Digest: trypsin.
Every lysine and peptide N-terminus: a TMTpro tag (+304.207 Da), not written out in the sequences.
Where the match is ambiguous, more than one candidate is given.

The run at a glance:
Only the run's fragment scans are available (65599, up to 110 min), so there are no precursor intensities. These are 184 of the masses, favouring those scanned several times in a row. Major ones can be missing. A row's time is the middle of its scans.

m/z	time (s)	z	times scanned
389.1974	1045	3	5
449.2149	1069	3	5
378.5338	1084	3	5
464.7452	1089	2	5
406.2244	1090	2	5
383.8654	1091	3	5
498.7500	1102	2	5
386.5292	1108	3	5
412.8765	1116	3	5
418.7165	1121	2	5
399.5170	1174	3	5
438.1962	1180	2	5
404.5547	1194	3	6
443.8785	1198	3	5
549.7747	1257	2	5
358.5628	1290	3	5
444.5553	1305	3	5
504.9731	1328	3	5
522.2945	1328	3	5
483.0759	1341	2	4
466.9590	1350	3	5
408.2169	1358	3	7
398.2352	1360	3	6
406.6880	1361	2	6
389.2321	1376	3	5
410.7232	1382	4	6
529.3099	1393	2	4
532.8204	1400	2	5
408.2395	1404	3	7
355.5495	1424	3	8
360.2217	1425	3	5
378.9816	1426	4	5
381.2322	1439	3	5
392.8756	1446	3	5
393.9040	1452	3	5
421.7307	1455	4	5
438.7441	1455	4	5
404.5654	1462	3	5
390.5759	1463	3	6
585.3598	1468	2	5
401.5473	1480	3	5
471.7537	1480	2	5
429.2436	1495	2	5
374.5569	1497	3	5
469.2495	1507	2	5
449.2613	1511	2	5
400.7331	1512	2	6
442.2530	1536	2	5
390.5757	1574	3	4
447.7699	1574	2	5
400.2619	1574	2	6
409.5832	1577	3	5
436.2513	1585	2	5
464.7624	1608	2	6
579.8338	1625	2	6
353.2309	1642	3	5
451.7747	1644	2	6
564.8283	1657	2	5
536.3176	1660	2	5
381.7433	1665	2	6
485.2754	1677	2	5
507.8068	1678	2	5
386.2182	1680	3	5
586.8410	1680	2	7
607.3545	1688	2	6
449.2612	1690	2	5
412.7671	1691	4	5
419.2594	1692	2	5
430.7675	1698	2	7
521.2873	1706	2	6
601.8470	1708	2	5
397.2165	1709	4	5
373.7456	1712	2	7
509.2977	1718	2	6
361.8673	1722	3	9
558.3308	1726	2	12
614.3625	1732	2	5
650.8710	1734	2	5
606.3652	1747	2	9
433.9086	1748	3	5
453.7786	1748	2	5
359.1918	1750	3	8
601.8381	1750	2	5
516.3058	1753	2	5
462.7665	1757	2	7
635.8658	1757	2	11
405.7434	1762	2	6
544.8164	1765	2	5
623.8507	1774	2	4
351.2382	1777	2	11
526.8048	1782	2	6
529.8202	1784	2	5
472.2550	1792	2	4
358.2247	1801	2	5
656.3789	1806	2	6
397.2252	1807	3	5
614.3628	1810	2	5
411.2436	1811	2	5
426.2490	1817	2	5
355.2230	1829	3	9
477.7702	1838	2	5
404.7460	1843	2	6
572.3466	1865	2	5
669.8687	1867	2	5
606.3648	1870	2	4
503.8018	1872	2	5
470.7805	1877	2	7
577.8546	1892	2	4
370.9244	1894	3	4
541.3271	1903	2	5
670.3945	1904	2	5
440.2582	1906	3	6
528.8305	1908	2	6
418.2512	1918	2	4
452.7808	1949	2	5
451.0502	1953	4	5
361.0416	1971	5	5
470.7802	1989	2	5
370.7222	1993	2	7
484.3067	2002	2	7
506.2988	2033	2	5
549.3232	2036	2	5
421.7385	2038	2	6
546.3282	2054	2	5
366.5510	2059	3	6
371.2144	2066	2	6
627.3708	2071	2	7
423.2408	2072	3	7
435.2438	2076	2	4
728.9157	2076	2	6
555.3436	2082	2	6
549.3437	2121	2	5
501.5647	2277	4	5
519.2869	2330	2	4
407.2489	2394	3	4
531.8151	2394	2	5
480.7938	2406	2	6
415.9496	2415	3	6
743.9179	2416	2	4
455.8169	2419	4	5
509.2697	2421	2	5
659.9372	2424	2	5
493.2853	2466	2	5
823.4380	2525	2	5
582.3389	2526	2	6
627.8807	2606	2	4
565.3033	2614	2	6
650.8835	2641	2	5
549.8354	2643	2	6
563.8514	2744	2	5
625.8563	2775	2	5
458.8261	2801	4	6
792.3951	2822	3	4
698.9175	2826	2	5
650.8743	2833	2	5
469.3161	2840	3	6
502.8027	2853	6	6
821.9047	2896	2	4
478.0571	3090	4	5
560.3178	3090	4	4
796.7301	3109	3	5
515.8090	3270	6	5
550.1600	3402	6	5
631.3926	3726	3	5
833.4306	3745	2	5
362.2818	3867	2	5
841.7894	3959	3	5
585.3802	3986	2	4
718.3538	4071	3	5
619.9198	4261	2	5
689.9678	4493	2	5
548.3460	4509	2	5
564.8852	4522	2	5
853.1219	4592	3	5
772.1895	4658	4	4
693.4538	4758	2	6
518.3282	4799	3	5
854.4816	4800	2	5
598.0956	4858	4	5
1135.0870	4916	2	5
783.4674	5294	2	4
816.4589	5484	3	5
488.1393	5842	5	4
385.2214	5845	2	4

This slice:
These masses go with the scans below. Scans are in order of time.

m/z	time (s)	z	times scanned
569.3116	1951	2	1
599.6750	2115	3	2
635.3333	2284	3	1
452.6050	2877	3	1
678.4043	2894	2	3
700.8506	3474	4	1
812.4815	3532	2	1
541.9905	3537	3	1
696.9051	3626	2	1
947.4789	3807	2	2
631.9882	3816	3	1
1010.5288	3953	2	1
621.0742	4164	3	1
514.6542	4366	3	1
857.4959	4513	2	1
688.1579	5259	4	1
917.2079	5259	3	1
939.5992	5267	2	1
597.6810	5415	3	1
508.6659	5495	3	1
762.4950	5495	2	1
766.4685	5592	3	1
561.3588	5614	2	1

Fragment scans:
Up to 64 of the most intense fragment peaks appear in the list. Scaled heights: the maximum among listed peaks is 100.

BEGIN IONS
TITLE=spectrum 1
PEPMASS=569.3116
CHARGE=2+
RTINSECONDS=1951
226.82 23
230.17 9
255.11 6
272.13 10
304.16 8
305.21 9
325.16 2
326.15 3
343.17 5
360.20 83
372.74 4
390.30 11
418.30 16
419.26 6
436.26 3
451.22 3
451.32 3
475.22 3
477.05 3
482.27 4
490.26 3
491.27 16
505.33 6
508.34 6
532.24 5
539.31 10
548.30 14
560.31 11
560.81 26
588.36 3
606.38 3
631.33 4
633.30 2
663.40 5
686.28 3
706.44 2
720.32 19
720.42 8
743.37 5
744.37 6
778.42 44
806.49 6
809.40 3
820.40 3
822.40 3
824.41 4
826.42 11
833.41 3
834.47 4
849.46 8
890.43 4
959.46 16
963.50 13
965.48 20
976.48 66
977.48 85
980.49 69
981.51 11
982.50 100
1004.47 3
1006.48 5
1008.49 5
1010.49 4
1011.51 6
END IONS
Leading candidate: ISTGDANR
Probability: 99%
Could also be: none found
Ion assignments: [(272.13, "y2-NH3"), (305.21, "intact tag"), (343.17, "y3-NH3"), (360.20, "y3"), (390.30, "a1"), (418.30, "b1"), (475.22, "y4"), (505.33, "b2"), (532.24, "y5"), (588.36, "b3-H2O"), (606.38, "b3"), (633.30, "y6"), (663.40, "b4"), (720.32, "y7"), (778.42, "b5"), (849.46, "b6"), (963.50, "b7")]

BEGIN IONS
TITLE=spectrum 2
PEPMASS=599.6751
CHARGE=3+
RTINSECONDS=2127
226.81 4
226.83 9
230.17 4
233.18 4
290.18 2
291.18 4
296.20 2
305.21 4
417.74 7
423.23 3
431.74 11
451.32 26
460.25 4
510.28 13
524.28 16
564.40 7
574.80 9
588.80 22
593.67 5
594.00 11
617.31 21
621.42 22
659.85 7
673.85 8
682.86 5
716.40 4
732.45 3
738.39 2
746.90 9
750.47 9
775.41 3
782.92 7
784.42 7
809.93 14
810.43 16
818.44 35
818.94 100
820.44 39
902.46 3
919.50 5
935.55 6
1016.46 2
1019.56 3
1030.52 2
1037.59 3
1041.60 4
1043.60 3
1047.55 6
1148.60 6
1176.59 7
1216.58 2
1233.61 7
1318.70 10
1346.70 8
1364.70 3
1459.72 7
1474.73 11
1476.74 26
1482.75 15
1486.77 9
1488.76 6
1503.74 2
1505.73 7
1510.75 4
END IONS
Leading candidate: RASNEGQEGLK
Probability: 99%
Could also be: none found
Ion assignments: [(305.21, "intact tag"), (423.23, "b5-NH3(2+)"), (431.74, "b5(2+)"), (451.32, "y1"), (460.25, "b6(2+)"), (524.28, "b7(2+)"), (564.40, "y2"), (588.80, "b8(2+)"), (593.67, "p-H2O(3+)"), (594.00, "p-NH3(3+)"), (617.31, "b9(2+)"), (621.42, "y3"), (659.85, "y10-H2O(2+)"), (673.85, "b10(2+)"), (716.40, "b4-NH3"), (732.45, "y4-H2O"), (750.47, "y4"), (902.46, "b6-NH3"), (919.50, "b6"), (935.55, "y6"), (1019.56, "a7"), (1030.52, "b7-NH3"), (1047.55, "b7"), (1148.60, "a8"), (1176.59, "b8"), (1216.58, "b9-NH3"), (1233.61, "b9"), (1318.70, "y10-H2O"), (1346.70, "b10")]

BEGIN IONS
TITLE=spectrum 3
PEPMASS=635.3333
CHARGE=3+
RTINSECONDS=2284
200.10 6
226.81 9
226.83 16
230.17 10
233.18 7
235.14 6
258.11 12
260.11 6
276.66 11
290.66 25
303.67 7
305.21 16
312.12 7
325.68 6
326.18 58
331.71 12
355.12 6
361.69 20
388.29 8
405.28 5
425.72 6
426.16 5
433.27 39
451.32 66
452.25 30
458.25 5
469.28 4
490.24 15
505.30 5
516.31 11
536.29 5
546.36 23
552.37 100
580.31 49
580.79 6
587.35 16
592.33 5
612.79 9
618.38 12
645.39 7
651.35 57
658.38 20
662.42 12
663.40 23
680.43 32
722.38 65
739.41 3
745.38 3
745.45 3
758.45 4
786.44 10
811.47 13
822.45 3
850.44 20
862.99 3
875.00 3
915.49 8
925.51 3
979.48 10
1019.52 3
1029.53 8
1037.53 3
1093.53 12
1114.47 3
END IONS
Leading candidate: M[Oxidation]QAAQENMQTK
Probability: 99%
Could also be: none found
Ion assignments: [(200.10, "internal QA"), (258.11, "internal QE"), (260.11, "internal MQ"), (305.21, "intact tag"), (331.71, "y3-H2O(2+)"), (451.32, "y1"), (452.25, "b1"), (516.31, "b2-CH4SO"), (552.37, "y2"), (580.31, "b2"), (587.35, "b3-CH4SO"), (651.35, "b3"), (658.38, "b4-CH4SO"), (662.42, "y3-H2O"), (663.40, "y3-NH3"), (680.43, "y3"), (722.38, "b4"), (786.44, "b5-CH4SO"), (811.47, "y4"), (822.45, "a5"), (850.44, "b5"), (915.49, "b6-CH4SO"), (925.51, "y5"), (979.48, "b6"), (1029.53, "b7-CH4SO"), (1037.53, "y6-NH3"), (1093.53, "b7")]

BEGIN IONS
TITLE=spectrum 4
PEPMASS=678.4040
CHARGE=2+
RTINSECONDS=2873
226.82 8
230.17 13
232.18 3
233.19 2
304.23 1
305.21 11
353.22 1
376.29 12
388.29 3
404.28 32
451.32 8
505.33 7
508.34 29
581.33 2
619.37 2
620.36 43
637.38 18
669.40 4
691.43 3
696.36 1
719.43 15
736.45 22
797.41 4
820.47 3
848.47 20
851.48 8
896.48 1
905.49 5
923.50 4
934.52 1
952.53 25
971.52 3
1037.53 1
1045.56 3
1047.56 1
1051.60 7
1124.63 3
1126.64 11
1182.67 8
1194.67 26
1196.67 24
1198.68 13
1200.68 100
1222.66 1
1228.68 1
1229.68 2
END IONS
Leading candidate: VTDVEGK
Probability: 99%
Could also be: none found
Ion assignments: [(305.21, "intact tag"), (376.29, "a1"), (404.28, "b1"), (451.32, "y1"), (505.33, "b2"), (508.34, "y2"), (619.37, "y3-H2O"), (620.36, "b3"), (637.38, "y3"), (669.40, "p-H2O(2+)"), (691.43, "a4"), (719.43, "b4"), (736.45, "y4"), (820.47, "a5"), (848.47, "b5"), (851.48, "y5"), (905.49, "b6"), (934.52, "y6-H2O"), (952.53, "y6")]

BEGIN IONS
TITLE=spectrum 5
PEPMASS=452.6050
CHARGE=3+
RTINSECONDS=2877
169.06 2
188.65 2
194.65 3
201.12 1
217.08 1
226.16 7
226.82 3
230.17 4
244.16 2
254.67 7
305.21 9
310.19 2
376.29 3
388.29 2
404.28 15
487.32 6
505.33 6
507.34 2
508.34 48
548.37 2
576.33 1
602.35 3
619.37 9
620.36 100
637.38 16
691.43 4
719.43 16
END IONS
Same neutral mass as scan 4, at another charge and at about the same time. The peaks in common include that scan's b1, b2, b3, b4, y2 and y3.
Leading candidate: VTDVEGK
Probability: 98%
Could also be: none found
Ion assignments: [(217.08, "internal TD"), (226.16, "y1(2+)"), (254.67, "y2(2+)"), (305.21, "intact tag"), (310.19, "y3-H2O(2+)"), (376.29, "a1"), (404.28, "b1"), (487.32, "b2-H2O"), (505.33, "b2"), (508.34, "y2"), (602.35, "b3-H2O"), (619.37, "y3-H2O"), (620.36, "b3"), (637.38, "y3"), (691.43, "a4"), (719.43, "b4")]

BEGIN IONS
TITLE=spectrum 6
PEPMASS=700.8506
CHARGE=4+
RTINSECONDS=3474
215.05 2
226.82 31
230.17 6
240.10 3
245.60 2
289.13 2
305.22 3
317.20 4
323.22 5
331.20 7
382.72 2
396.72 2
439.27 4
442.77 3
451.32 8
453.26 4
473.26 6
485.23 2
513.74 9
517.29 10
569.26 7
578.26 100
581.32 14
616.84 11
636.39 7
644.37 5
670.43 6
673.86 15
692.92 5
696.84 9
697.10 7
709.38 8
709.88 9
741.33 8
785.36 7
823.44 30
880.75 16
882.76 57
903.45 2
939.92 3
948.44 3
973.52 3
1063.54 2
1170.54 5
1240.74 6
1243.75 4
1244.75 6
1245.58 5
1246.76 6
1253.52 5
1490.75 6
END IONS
Leading candidate: RAEMLQQANALDERESFSNMR
Probability: 99%
Could also be: none found
Ion assignments: [(289.13, "y2-NH3"), (305.22, "intact tag"), (331.20, "b3(2+)"), (396.72, "b4(2+)"), (453.26, "b5(2+)"), (513.74, "y8(2+)"), (517.29, "b6(2+)"), (569.26, "y9-H2O(2+)"), (578.26, "y9(2+)"), (581.32, "b7(2+)"), (616.84, "b8(2+)"), (644.37, "b3-NH3"), (673.86, "b9(2+)"), (709.38, "b10(2+)"), (709.88, "b10(2+) iso1"), (741.33, "y6"), (823.44, "b12(2+)"), (939.92, "y16-NH3(2+)"), (948.44, "y16(2+)"), (1170.54, "y20(2+)"), (1253.52, "y10-NH3")]

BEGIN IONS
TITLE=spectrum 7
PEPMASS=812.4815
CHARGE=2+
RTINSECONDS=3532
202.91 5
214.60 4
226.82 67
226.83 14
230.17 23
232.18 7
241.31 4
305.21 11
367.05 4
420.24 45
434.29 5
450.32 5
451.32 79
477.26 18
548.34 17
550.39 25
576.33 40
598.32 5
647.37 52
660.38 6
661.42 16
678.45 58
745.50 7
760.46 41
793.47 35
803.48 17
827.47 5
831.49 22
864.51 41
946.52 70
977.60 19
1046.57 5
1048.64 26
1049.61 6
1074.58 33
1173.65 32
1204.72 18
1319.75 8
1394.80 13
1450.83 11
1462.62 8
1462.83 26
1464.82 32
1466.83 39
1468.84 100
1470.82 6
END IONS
Leading candidate: DGVALADQVK
Probability: 99%
Could also be: none found
Ion assignments: [(305.21, "intact tag"), (420.24, "b1"), (434.29, "y1-NH3"), (451.32, "y1"), (477.26, "b2"), (548.34, "a3"), (550.39, "y2"), (576.33, "b3"), (647.37, "b4"), (661.42, "y3-NH3"), (678.45, "y3"), (760.46, "b5"), (793.47, "y4"), (803.48, "p-H2O(2+)"), (831.49, "b6"), (864.51, "y5"), (946.52, "b7"), (977.60, "y6"), (1048.64, "y7"), (1074.58, "b8"), (1173.65, "b9"), (1204.72, "y9")]

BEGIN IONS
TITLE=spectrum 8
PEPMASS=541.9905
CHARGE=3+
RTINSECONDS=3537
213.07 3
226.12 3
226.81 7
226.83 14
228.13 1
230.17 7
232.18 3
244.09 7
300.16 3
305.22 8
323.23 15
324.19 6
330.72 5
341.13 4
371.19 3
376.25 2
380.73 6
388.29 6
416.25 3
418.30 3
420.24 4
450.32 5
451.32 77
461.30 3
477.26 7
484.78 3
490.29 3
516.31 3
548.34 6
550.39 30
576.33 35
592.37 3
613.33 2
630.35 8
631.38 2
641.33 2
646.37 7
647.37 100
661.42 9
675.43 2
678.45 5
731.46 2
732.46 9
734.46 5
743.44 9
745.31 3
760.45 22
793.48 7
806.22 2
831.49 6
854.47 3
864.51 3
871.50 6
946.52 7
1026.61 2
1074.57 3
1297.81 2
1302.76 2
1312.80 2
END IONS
Same neutral mass as scan 7, in a different charge state and at about the same time. The peaks in common include scan 7's b6, b7, b8, y1, y2, y3, y4 and y5.
Leading candidate: DGVALADQVK
Probability: 99%
Could also be: none found
Ion assignments: [(228.13, "internal QV"), (244.09, "internal DQ"), (300.16, "internal LAD"), (305.22, "intact tag"), (371.19, "internal ALAD"), (420.24, "b1"), (451.32, "y1"), (477.26, "b2"), (548.34, "a3"), (550.39, "y2"), (576.33, "b3"), (647.37, "b4"), (661.42, "y3-NH3"), (678.45, "y3"), (732.46, "a5"), (760.45, "b5"), (793.48, "y4"), (831.49, "b6"), (864.51, "y5"), (946.52, "b7"), (1074.57, "b8")]

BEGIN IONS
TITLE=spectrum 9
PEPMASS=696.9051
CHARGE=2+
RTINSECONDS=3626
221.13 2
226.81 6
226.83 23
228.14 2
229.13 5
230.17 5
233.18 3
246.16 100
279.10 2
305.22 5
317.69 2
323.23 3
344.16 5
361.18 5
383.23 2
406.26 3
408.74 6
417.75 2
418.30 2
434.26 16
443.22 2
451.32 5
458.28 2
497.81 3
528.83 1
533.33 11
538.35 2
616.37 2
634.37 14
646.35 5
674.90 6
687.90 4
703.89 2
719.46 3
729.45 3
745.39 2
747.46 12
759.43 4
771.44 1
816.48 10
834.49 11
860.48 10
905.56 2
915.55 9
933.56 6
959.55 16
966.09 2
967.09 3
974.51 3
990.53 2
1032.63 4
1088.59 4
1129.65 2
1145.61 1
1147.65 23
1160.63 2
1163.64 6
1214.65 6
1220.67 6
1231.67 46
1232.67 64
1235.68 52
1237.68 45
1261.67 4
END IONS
Leading candidate: EVTISVVDAR
Probability: 99%
Could also be: none found
Ion assignments: [(228.14, "y2-H2O"), (229.13, "y2-NH3"), (246.16, "y2"), (305.22, "intact tag"), (344.16, "y3-NH3"), (361.18, "y3"), (406.26, "a1"), (434.26, "b1"), (443.22, "y4-NH3"), (533.33, "b2"), (616.37, "b3-H2O"), (634.37, "b3"), (646.35, "y6"), (687.90, "p-H2O(2+)"), (719.46, "a4"), (729.45, "b4-H2O"), (747.46, "b4"), (759.43, "y7"), (816.48, "b5-H2O"), (834.49, "b5"), (860.48, "y8"), (905.56, "a6"), (915.55, "b6-H2O"), (933.56, "b6"), (959.55, "y9"), (1032.63, "b7"), (1129.65, "b8-H2O"), (1147.65, "b8")]

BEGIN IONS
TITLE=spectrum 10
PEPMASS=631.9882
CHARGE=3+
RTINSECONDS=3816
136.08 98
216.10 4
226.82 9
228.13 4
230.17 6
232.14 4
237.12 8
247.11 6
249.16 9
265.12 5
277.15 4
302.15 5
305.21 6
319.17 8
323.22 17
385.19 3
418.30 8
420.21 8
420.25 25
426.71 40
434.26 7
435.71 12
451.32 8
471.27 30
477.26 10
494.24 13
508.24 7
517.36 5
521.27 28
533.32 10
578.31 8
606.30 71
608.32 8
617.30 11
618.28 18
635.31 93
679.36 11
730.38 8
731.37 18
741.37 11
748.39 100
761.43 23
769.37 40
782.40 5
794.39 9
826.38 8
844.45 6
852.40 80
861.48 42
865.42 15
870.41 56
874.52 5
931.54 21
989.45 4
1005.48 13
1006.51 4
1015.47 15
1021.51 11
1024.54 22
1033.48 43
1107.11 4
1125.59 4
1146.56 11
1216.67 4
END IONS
Leading candidate: N[Deamidated]GEYTYIINTTSGR
Probability: 99%
Could also be: none found
Ion assignments: [(136.08, "Y immonium"), (216.10, "internal NT"), (228.13, "internal IN"), (232.14, "y2"), (237.12, "internal YT-CO"), (247.11, "internal YT-H2O"), (249.16, "internal YI-CO"), (265.12, "internal YT"), (277.15, "internal YI"), (302.15, "y3-NH3"), (305.21, "intact tag"), (319.17, "y3"), (420.21, "y4"), (477.26, "b2"), (521.27, "y5"), (578.31, "a3"), (606.30, "b3"), (617.30, "y6-H2O"), (618.28, "y6-NH3"), (635.31, "y6"), (730.38, "y7-H2O"), (731.37, "y7-NH3"), (741.37, "a4"), (748.39, "y7"), (769.37, "b4"), (844.45, "y8-NH3"), (852.40, "b5-H2O"), (861.48, "y8"), (870.41, "b5"), (1005.48, "a6"), (1015.47, "b6-H2O"), (1024.54, "y9"), (1033.48, "b6"), (1125.59, "y10"), (1146.56, "b7")]

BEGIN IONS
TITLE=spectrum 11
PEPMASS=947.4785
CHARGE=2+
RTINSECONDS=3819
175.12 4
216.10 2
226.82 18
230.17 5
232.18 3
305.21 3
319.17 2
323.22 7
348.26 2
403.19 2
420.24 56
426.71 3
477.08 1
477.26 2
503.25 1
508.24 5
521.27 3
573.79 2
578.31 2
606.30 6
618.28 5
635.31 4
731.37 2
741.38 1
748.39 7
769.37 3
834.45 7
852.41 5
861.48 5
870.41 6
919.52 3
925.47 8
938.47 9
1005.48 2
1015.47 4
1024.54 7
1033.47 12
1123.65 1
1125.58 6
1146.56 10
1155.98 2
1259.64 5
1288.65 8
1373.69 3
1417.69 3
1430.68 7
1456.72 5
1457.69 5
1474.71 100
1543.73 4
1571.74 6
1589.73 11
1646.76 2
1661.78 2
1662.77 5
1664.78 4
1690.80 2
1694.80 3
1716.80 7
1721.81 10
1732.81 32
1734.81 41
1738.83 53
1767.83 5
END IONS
Same neutral mass as scan 10, in a different charge state and at about the same time. Shared peaks include that scan's b7, y3, y5, y6, y7, y8, y9 and y10.
Leading candidate: N[Deamidated]GEYTYIINTTSGR
Probability: 99%
Could also be: none found
Ion assignments: [(175.12, "y1"), (216.10, "internal NT"), (305.21, "intact tag"), (319.17, "y3"), (403.19, "y4-NH3"), (420.24, "b1"), (477.26, "b2"), (503.25, "y5-H2O"), (521.27, "y5"), (578.31, "a3"), (606.30, "b3"), (618.28, "y6-NH3"), (635.31, "y6"), (731.37, "y7-NH3"), (741.38, "a4"), (748.39, "y7"), (769.37, "b4"), (852.41, "b5-H2O"), (861.48, "y8"), (870.41, "b5"), (938.47, "p-H2O(2+)"), (1005.48, "a6"), (1015.47, "b6-H2O"), (1024.54, "y9"), (1033.47, "b6"), (1125.58, "y10"), (1146.56, "b7"), (1259.64, "b8"), (1288.65, "y11"), (1373.69, "b9"), (1417.69, "y12"), (1456.72, "b10-H2O"), (1457.69, "b10-NH3")]

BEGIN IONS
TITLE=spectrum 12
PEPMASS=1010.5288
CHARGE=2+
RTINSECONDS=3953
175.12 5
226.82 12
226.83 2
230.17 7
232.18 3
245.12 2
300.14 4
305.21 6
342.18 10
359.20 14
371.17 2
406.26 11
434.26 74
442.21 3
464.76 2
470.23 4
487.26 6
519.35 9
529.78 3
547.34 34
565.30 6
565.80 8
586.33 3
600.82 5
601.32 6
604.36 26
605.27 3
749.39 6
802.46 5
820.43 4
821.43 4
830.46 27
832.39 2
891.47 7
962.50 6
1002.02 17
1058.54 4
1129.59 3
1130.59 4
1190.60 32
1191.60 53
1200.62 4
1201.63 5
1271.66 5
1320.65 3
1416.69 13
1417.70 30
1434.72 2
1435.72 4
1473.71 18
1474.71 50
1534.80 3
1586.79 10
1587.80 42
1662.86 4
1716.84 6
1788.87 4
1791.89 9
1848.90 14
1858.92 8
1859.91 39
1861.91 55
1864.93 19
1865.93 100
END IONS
Leading candidate: ELGPEPMAAAYVQPSR
Probability: 99%
Could also be: none found
Ion assignments: [(175.12, "y1"), (245.12, "y2-NH3"), (300.14, "internal PMA"), (305.21, "intact tag"), (342.18, "y3-NH3"), (359.20, "y3"), (371.17, "internal PMAA"), (406.26, "a1"), (434.26, "b1"), (442.21, "internal PMAAA"), (470.23, "y4-NH3"), (487.26, "y4"), (519.35, "a2"), (547.34, "b2"), (586.33, "y5"), (604.36, "b3"), (605.27, "internal PMAAAY"), (749.39, "y6"), (802.46, "a5"), (820.43, "y7"), (821.43, "y7 iso1"), (830.46, "b5"), (891.47, "y8"), (962.50, "y9"), (1002.02, "p-NH3(2+)"), (1058.54, "b7"), (1129.59, "b8"), (1130.59, "b8 iso1"), (1190.60, "y11"), (1200.62, "b9"), (1201.63, "b9 iso1"), (1271.66, "b10"), (1416.69, "y13"), (1434.72, "b11"), (1473.71, "y14"), (1586.79, "y15")]

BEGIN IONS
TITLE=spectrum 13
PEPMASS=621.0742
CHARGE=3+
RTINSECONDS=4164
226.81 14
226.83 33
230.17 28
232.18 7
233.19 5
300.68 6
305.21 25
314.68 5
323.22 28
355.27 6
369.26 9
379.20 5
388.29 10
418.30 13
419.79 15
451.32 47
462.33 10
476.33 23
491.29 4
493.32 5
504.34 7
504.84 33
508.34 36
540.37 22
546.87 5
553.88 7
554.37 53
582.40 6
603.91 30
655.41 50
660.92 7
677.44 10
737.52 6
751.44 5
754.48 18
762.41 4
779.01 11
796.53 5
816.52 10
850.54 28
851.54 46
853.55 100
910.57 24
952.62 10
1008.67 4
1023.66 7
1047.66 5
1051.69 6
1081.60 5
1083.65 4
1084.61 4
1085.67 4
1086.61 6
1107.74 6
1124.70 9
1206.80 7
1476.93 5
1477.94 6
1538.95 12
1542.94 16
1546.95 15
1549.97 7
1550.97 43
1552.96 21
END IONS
Leading candidate: KTIGVVFGK
Probability: 99%
Could also be: none found
Ion assignments: [(305.21, "intact tag"), (369.26, "b1(2+)"), (419.79, "b2(2+)"), (451.32, "y1"), (476.33, "b3(2+)"), (504.84, "b4(2+)"), (508.34, "y2"), (554.37, "b5(2+)"), (603.91, "b6(2+)"), (655.41, "y3"), (677.44, "b7(2+)"), (737.52, "b1"), (754.48, "y4"), (853.55, "y5"), (910.57, "y6"), (1008.67, "b4"), (1023.66, "y7"), (1107.74, "b5"), (1124.70, "y8"), (1206.80, "b6")]

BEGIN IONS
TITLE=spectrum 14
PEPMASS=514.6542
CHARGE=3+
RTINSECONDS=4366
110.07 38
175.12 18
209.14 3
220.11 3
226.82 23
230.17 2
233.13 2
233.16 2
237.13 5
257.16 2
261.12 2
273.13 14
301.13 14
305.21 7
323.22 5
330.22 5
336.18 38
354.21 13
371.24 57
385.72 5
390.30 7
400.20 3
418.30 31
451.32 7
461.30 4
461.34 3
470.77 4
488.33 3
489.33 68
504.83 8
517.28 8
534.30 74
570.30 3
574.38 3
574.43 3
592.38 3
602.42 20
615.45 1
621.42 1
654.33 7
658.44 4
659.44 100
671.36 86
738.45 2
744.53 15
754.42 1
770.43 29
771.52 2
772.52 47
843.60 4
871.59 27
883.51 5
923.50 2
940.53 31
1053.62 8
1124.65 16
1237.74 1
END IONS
Leading candidate: LAIGLVHYPVR
Probability: 99%
Could also be: none found
Ion assignments: [(110.07, "H immonium"), (175.12, "y1"), (209.14, "internal VH-CO"), (233.13, "internal YP-CO"), (237.13, "internal VH"), (257.16, "y2-NH3"), (261.12, "internal YP"), (273.13, "internal HY-CO"), (301.13, "internal HY"), (305.21, "intact tag"), (336.18, "y5(2+)"), (354.21, "y3-NH3"), (371.24, "y3"), (385.72, "y6(2+)"), (390.30, "a1"), (400.20, "internal VHY"), (418.30, "b1"), (461.34, "a2"), (470.77, "y8(2+)"), (489.33, "b2"), (504.83, "b7(2+)"), (517.28, "y4-NH3"), (534.30, "y4"), (574.43, "a3"), (602.42, "b3"), (654.33, "y5-NH3"), (659.44, "b4"), (671.36, "y5"), (744.53, "a5"), (770.43, "y6"), (772.52, "b5"), (843.60, "a6"), (871.59, "b6"), (883.51, "y7"), (923.50, "y8-NH3"), (940.53, "y8"), (1053.62, "y9"), (1124.65, "y10")]

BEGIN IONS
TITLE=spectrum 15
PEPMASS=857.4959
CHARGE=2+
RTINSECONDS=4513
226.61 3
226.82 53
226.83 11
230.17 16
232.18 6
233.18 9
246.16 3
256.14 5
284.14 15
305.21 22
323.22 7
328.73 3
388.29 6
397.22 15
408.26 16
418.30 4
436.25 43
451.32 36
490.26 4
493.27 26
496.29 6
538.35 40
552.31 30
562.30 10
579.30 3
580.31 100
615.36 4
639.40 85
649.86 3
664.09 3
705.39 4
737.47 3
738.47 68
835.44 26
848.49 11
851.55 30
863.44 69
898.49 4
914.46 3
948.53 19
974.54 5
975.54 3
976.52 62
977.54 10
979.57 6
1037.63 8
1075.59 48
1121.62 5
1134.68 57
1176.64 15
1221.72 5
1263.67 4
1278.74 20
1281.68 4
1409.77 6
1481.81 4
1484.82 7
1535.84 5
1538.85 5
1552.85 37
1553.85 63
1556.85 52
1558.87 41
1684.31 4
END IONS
Leading candidate: MGSPWIVTSK
Probability: 99%
Could also be: none found
Ion assignments: [(256.14, "internal PW-CO"), (284.14, "internal PW"), (305.21, "intact tag"), (397.22, "internal PWI"), (408.26, "a1"), (436.25, "b1"), (451.32, "y1"), (493.27, "b2"), (496.29, "internal PWIV"), (538.35, "y2"), (552.31, "a3"), (562.30, "b3-H2O"), (580.31, "b3"), (639.40, "y3"), (738.47, "y4"), (835.44, "a5"), (848.49, "p-H2O(2+)"), (851.55, "y5"), (863.44, "b5"), (948.53, "a6"), (976.52, "b6"), (1037.63, "y6"), (1075.59, "b7"), (1134.68, "y7"), (1176.64, "b8"), (1221.72, "y8"), (1263.67, "b9"), (1278.74, "y9")]

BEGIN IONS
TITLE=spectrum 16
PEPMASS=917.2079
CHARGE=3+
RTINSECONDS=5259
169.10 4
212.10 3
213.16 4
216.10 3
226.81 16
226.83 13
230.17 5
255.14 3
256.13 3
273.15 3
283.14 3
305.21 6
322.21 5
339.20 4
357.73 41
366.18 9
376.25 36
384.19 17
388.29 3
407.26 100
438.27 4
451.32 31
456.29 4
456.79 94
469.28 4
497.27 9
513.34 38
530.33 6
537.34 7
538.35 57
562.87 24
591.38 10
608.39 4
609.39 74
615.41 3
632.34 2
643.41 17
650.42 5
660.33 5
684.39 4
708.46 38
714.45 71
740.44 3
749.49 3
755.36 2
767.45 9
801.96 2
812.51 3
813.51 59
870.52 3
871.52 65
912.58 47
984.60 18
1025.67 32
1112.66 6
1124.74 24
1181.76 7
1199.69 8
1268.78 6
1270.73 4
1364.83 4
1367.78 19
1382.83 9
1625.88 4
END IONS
Leading candidate: APGLAVVLVGSNPASQIYVASK
Probability: 99%
Could also be: none found
Ion assignments: [(169.10, "internal PA"), (212.10, "internal NP"), (213.16, "internal VL"), (216.10, "internal SQ"), (256.13, "internal PAS"), (283.14, "internal NPA"), (305.21, "intact tag"), (339.20, "internal PGLA"), (376.25, "b1"), (384.19, "internal PASQ"), (438.27, "internal PGLAV"), (451.32, "y1"), (497.27, "internal PASQI"), (530.33, "b3"), (537.34, "internal PGLAVV"), (538.35, "y2"), (591.38, "y3-H2O"), (609.39, "y3"), (615.41, "a4"), (643.41, "b4"), (660.33, "internal PASQIY"), (684.39, "y10(2+)"), (708.46, "y4"), (714.45, "b5"), (813.51, "b6"), (871.52, "y5"), (912.58, "b7"), (984.60, "y6"), (1025.67, "b8"), (1112.66, "y7"), (1124.74, "b9"), (1181.76, "b10"), (1199.69, "y8"), (1268.78, "b11"), (1270.73, "y9"), (1364.83, "b12-H2O"), (1367.78, "y10"), (1382.83, "b12"), (1625.88, "y13")]

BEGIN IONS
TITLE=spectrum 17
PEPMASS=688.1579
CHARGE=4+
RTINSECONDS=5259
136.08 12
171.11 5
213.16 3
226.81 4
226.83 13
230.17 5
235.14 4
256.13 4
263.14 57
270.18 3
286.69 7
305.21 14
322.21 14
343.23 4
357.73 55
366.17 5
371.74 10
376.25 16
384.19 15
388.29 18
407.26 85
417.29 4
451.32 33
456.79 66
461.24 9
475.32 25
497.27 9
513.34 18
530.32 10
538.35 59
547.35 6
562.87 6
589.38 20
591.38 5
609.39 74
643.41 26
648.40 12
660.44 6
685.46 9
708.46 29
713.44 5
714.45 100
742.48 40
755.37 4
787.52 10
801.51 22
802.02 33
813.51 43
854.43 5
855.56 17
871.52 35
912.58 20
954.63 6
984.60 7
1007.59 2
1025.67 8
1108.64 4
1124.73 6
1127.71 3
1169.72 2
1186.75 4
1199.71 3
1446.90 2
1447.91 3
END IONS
The same neutral mass as scan 16, at another charge and at about the same time. Shared peaks include scan 16's b8, b9, y1, y2, y3, y4, y5 and y6.
Leading candidate: APGLAVVLVGSNPASQIYVASK
Probability: 99%
Could also be: none found
Ion assignments: [(136.08, "Y immonium"), (171.11, "internal GL"), (213.16, "internal VL"), (235.14, "internal YV-CO"), (256.13, "internal PAS"), (263.14, "internal YV"), (270.18, "internal AVV"), (305.21, "intact tag"), (376.25, "b1"), (384.19, "internal PASQ"), (451.32, "y1"), (497.27, "internal PASQI"), (530.32, "b3"), (538.35, "y2"), (591.38, "y3-H2O"), (609.39, "y3"), (643.41, "b4"), (708.46, "y4"), (714.45, "b5"), (813.51, "b6"), (871.52, "y5"), (912.58, "b7"), (984.60, "y6"), (1025.67, "b8"), (1124.73, "b9")]

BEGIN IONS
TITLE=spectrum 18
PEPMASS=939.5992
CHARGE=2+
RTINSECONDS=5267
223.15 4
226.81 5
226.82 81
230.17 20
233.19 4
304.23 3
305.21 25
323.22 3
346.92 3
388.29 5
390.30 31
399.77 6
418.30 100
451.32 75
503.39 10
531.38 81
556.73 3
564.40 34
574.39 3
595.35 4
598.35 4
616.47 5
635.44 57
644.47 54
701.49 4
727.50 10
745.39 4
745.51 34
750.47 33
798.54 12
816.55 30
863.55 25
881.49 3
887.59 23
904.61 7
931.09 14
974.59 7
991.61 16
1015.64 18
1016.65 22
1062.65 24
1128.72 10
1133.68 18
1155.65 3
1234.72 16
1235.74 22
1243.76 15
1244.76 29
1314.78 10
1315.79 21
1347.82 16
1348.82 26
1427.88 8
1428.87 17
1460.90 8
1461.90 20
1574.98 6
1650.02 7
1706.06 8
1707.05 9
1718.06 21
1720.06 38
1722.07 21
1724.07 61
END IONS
Leading candidate: LILTAAQLDALK
Probability: 99%
Could also be: none found
Ion assignments: [(305.21, "intact tag"), (390.30, "a1"), (418.30, "b1"), (451.32, "y1"), (503.39, "a2"), (531.38, "b2"), (564.40, "y2"), (616.47, "a3"), (635.44, "y3"), (644.47, "b3"), (727.50, "b4-H2O"), (745.51, "b4"), (750.47, "y4"), (798.54, "b5-H2O"), (816.55, "b5"), (863.55, "y5"), (887.59, "b6"), (991.61, "y6"), (1015.64, "b7"), (1016.65, "b7 iso1"), (1062.65, "y7"), (1128.72, "b8"), (1133.68, "y8"), (1234.72, "y9"), (1235.74, "y9 iso1"), (1243.76, "b9"), (1314.78, "b10"), (1347.82, "y10"), (1348.82, "y10 iso1"), (1427.88, "b11"), (1460.90, "y11")]

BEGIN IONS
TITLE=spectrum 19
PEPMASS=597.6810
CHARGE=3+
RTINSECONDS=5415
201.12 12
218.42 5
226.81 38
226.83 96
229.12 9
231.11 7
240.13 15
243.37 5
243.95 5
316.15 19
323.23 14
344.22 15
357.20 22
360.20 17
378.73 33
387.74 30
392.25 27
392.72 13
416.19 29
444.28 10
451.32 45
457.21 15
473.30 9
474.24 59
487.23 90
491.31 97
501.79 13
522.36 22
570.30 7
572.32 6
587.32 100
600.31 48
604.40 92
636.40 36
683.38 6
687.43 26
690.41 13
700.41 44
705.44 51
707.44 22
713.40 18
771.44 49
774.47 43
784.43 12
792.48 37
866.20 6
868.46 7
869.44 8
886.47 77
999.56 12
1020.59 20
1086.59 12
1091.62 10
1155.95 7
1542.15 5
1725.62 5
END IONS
Leading candidate: SVLTSLDAILNGQR
Probability: 99%
Could also be: none found
Ion assignments: [(201.12, "internal SL"), (229.12, "internal LD"), (316.15, "internal SLD"), (360.20, "y3"), (392.25, "b1"), (457.21, "y4-NH3"), (473.30, "b2-H2O"), (474.24, "y4"), (491.31, "b2"), (570.30, "y5-NH3"), (587.32, "y5"), (604.40, "b3"), (683.38, "y6-NH3"), (687.43, "b4-H2O"), (700.41, "y6"), (705.44, "b4"), (771.44, "y7"), (774.47, "b5-H2O"), (792.48, "b5"), (868.46, "y8-H2O"), (869.44, "y8-NH3"), (886.47, "y8"), (999.56, "y9"), (1020.59, "b7"), (1086.59, "y10"), (1091.62, "b8")]

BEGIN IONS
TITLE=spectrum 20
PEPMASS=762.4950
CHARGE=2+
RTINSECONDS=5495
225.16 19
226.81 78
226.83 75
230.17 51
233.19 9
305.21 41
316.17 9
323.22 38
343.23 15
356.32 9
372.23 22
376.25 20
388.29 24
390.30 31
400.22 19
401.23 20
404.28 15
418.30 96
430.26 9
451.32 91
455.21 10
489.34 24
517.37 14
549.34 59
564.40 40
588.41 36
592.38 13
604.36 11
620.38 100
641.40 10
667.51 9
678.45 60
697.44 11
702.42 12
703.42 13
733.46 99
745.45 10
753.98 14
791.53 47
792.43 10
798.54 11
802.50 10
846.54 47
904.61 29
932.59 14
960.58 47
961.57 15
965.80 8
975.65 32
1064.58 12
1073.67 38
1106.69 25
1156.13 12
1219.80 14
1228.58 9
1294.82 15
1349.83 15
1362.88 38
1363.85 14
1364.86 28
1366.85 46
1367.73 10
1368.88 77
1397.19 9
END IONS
Leading candidate: LMALLNLK
Probability: 99%
Could also be: none found
Ion assignments: [(305.21, "intact tag"), (316.17, "internal MAL"), (390.30, "a1"), (418.30, "b1"), (451.32, "y1"), (549.34, "b2"), (564.40, "y2"), (592.38, "a3"), (620.38, "b3"), (678.45, "y3"), (733.46, "b4"), (753.98, "p-NH3(2+)"), (791.53, "y4"), (846.54, "b5"), (904.61, "y5"), (932.59, "a6"), (960.58, "b6"), (975.65, "y6"), (1073.67, "b7"), (1106.69, "y7")]

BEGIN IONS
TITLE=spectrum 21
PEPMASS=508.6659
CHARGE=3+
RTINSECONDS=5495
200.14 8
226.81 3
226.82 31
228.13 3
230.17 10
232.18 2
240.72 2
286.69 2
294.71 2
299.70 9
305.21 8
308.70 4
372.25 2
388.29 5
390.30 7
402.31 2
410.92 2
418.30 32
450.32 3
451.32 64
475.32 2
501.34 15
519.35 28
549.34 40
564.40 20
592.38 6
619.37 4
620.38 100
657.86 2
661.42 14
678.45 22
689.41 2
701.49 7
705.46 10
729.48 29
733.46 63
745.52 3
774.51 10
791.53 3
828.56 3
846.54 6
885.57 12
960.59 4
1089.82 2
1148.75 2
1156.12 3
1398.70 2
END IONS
The same neutral mass as scan 20, in a different charge state and at about the same time. Recurring here: scan 20's b3, b4, b5, b6, y1, y2, y3 and y4.
Leading candidate: LMALLNLK
Probability: 99%
Could also be: none found
Ion assignments: [(200.14, "internal LN-CO"), (228.13, "internal LN"), (305.21, "intact tag"), (390.30, "a1"), (418.30, "b1"), (451.32, "y1"), (549.34, "b2"), (564.40, "y2"), (592.38, "a3"), (620.38, "b3"), (661.42, "y3-NH3"), (678.45, "y3"), (705.46, "a4"), (733.46, "b4"), (774.51, "y4-NH3"), (791.53, "y4"), (846.54, "b5"), (960.59, "b6")]

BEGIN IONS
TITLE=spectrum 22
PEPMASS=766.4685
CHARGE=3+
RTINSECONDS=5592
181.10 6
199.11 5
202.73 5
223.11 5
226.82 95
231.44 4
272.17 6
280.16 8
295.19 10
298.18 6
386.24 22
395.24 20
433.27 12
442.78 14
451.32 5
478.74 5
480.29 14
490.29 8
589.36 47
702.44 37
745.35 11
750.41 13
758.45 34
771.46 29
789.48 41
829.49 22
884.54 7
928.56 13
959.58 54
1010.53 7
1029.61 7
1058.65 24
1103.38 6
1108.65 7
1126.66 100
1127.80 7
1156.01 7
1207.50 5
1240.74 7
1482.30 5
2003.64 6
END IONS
Leading candidate: QGVLSIGVIPTVAPYLLPR
Probability: 99%
Could also be: none found
Ion assignments: [(181.10, "internal PT-H2O"), (199.11, "internal PT"), (272.17, "y2"), (280.16, "internal PTV-H2O"), (298.18, "internal PTV"), (433.27, "b1"), (490.29, "b2"), (589.36, "b3"), (702.44, "b4"), (758.45, "y6"), (771.46, "b5-H2O"), (789.48, "b5"), (829.49, "y7"), (884.54, "b6-H2O"), (928.56, "y8"), (959.58, "b7"), (1029.61, "y9"), (1058.65, "b8"), (1108.65, "y10-H2O"), (1126.66, "y10")]

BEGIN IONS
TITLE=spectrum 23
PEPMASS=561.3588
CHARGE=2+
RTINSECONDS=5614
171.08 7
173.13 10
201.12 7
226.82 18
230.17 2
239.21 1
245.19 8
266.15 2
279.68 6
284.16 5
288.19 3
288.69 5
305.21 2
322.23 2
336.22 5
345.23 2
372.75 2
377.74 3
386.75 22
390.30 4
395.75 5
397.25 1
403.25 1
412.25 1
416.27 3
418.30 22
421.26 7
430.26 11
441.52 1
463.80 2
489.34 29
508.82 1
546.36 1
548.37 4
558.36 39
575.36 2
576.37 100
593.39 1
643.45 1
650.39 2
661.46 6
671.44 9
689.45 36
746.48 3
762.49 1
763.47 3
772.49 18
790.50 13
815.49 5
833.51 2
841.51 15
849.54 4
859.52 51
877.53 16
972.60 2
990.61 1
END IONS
Leading candidate: LASLTSLI
Probability: 99%
Could also be: none found
Ion assignments: [(173.13, "internal SL-CO"), (201.12, "internal SL"), (245.19, "y2"), (305.21, "intact tag"), (390.30, "a1"), (418.30, "b1"), (489.34, "b2"), (548.37, "a3"), (558.36, "b3-H2O"), (576.37, "b3"), (661.46, "a4"), (671.44, "b4-H2O"), (689.45, "b4"), (772.49, "b5-H2O"), (790.50, "b5"), (849.54, "a6"), (859.52, "b6-H2O"), (877.53, "b6"), (972.60, "b7-H2O"), (990.61, "b7")]

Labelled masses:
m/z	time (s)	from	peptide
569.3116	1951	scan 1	ISTGDANR
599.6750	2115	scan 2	RASNEGQEGLK
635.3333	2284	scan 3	M[Oxidation]QAAQENMQTK
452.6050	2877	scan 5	VTDVEGK
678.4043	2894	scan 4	VTDVEGK
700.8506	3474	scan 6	RAEMLQQANALDERESFSNMR
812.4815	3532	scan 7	DGVALADQVK
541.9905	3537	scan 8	DGVALADQVK
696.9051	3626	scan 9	EVTISVVDAR
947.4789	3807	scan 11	N[Deamidated]GEYTYIINTTSGR
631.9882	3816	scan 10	N[Deamidated]GEYTYIINTTSGR
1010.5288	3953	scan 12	ELGPEPMAAAYVQPSR
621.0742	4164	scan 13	KTIGVVFGK
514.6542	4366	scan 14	LAIGLVHYPVR
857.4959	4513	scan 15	MGSPWIVTSK
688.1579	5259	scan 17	APGLAVVLVGSNPASQIYVASK
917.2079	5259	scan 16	APGLAVVLVGSNPASQIYVASK
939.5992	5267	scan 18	LILTAAQLDALK
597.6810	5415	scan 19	SVLTSLDAILNGQR
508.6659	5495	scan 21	LMALLNLK
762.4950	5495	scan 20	LMALLNLK
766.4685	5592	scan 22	QGVLSIGVIPTVAPYLLPR
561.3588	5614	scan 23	LASLTSLI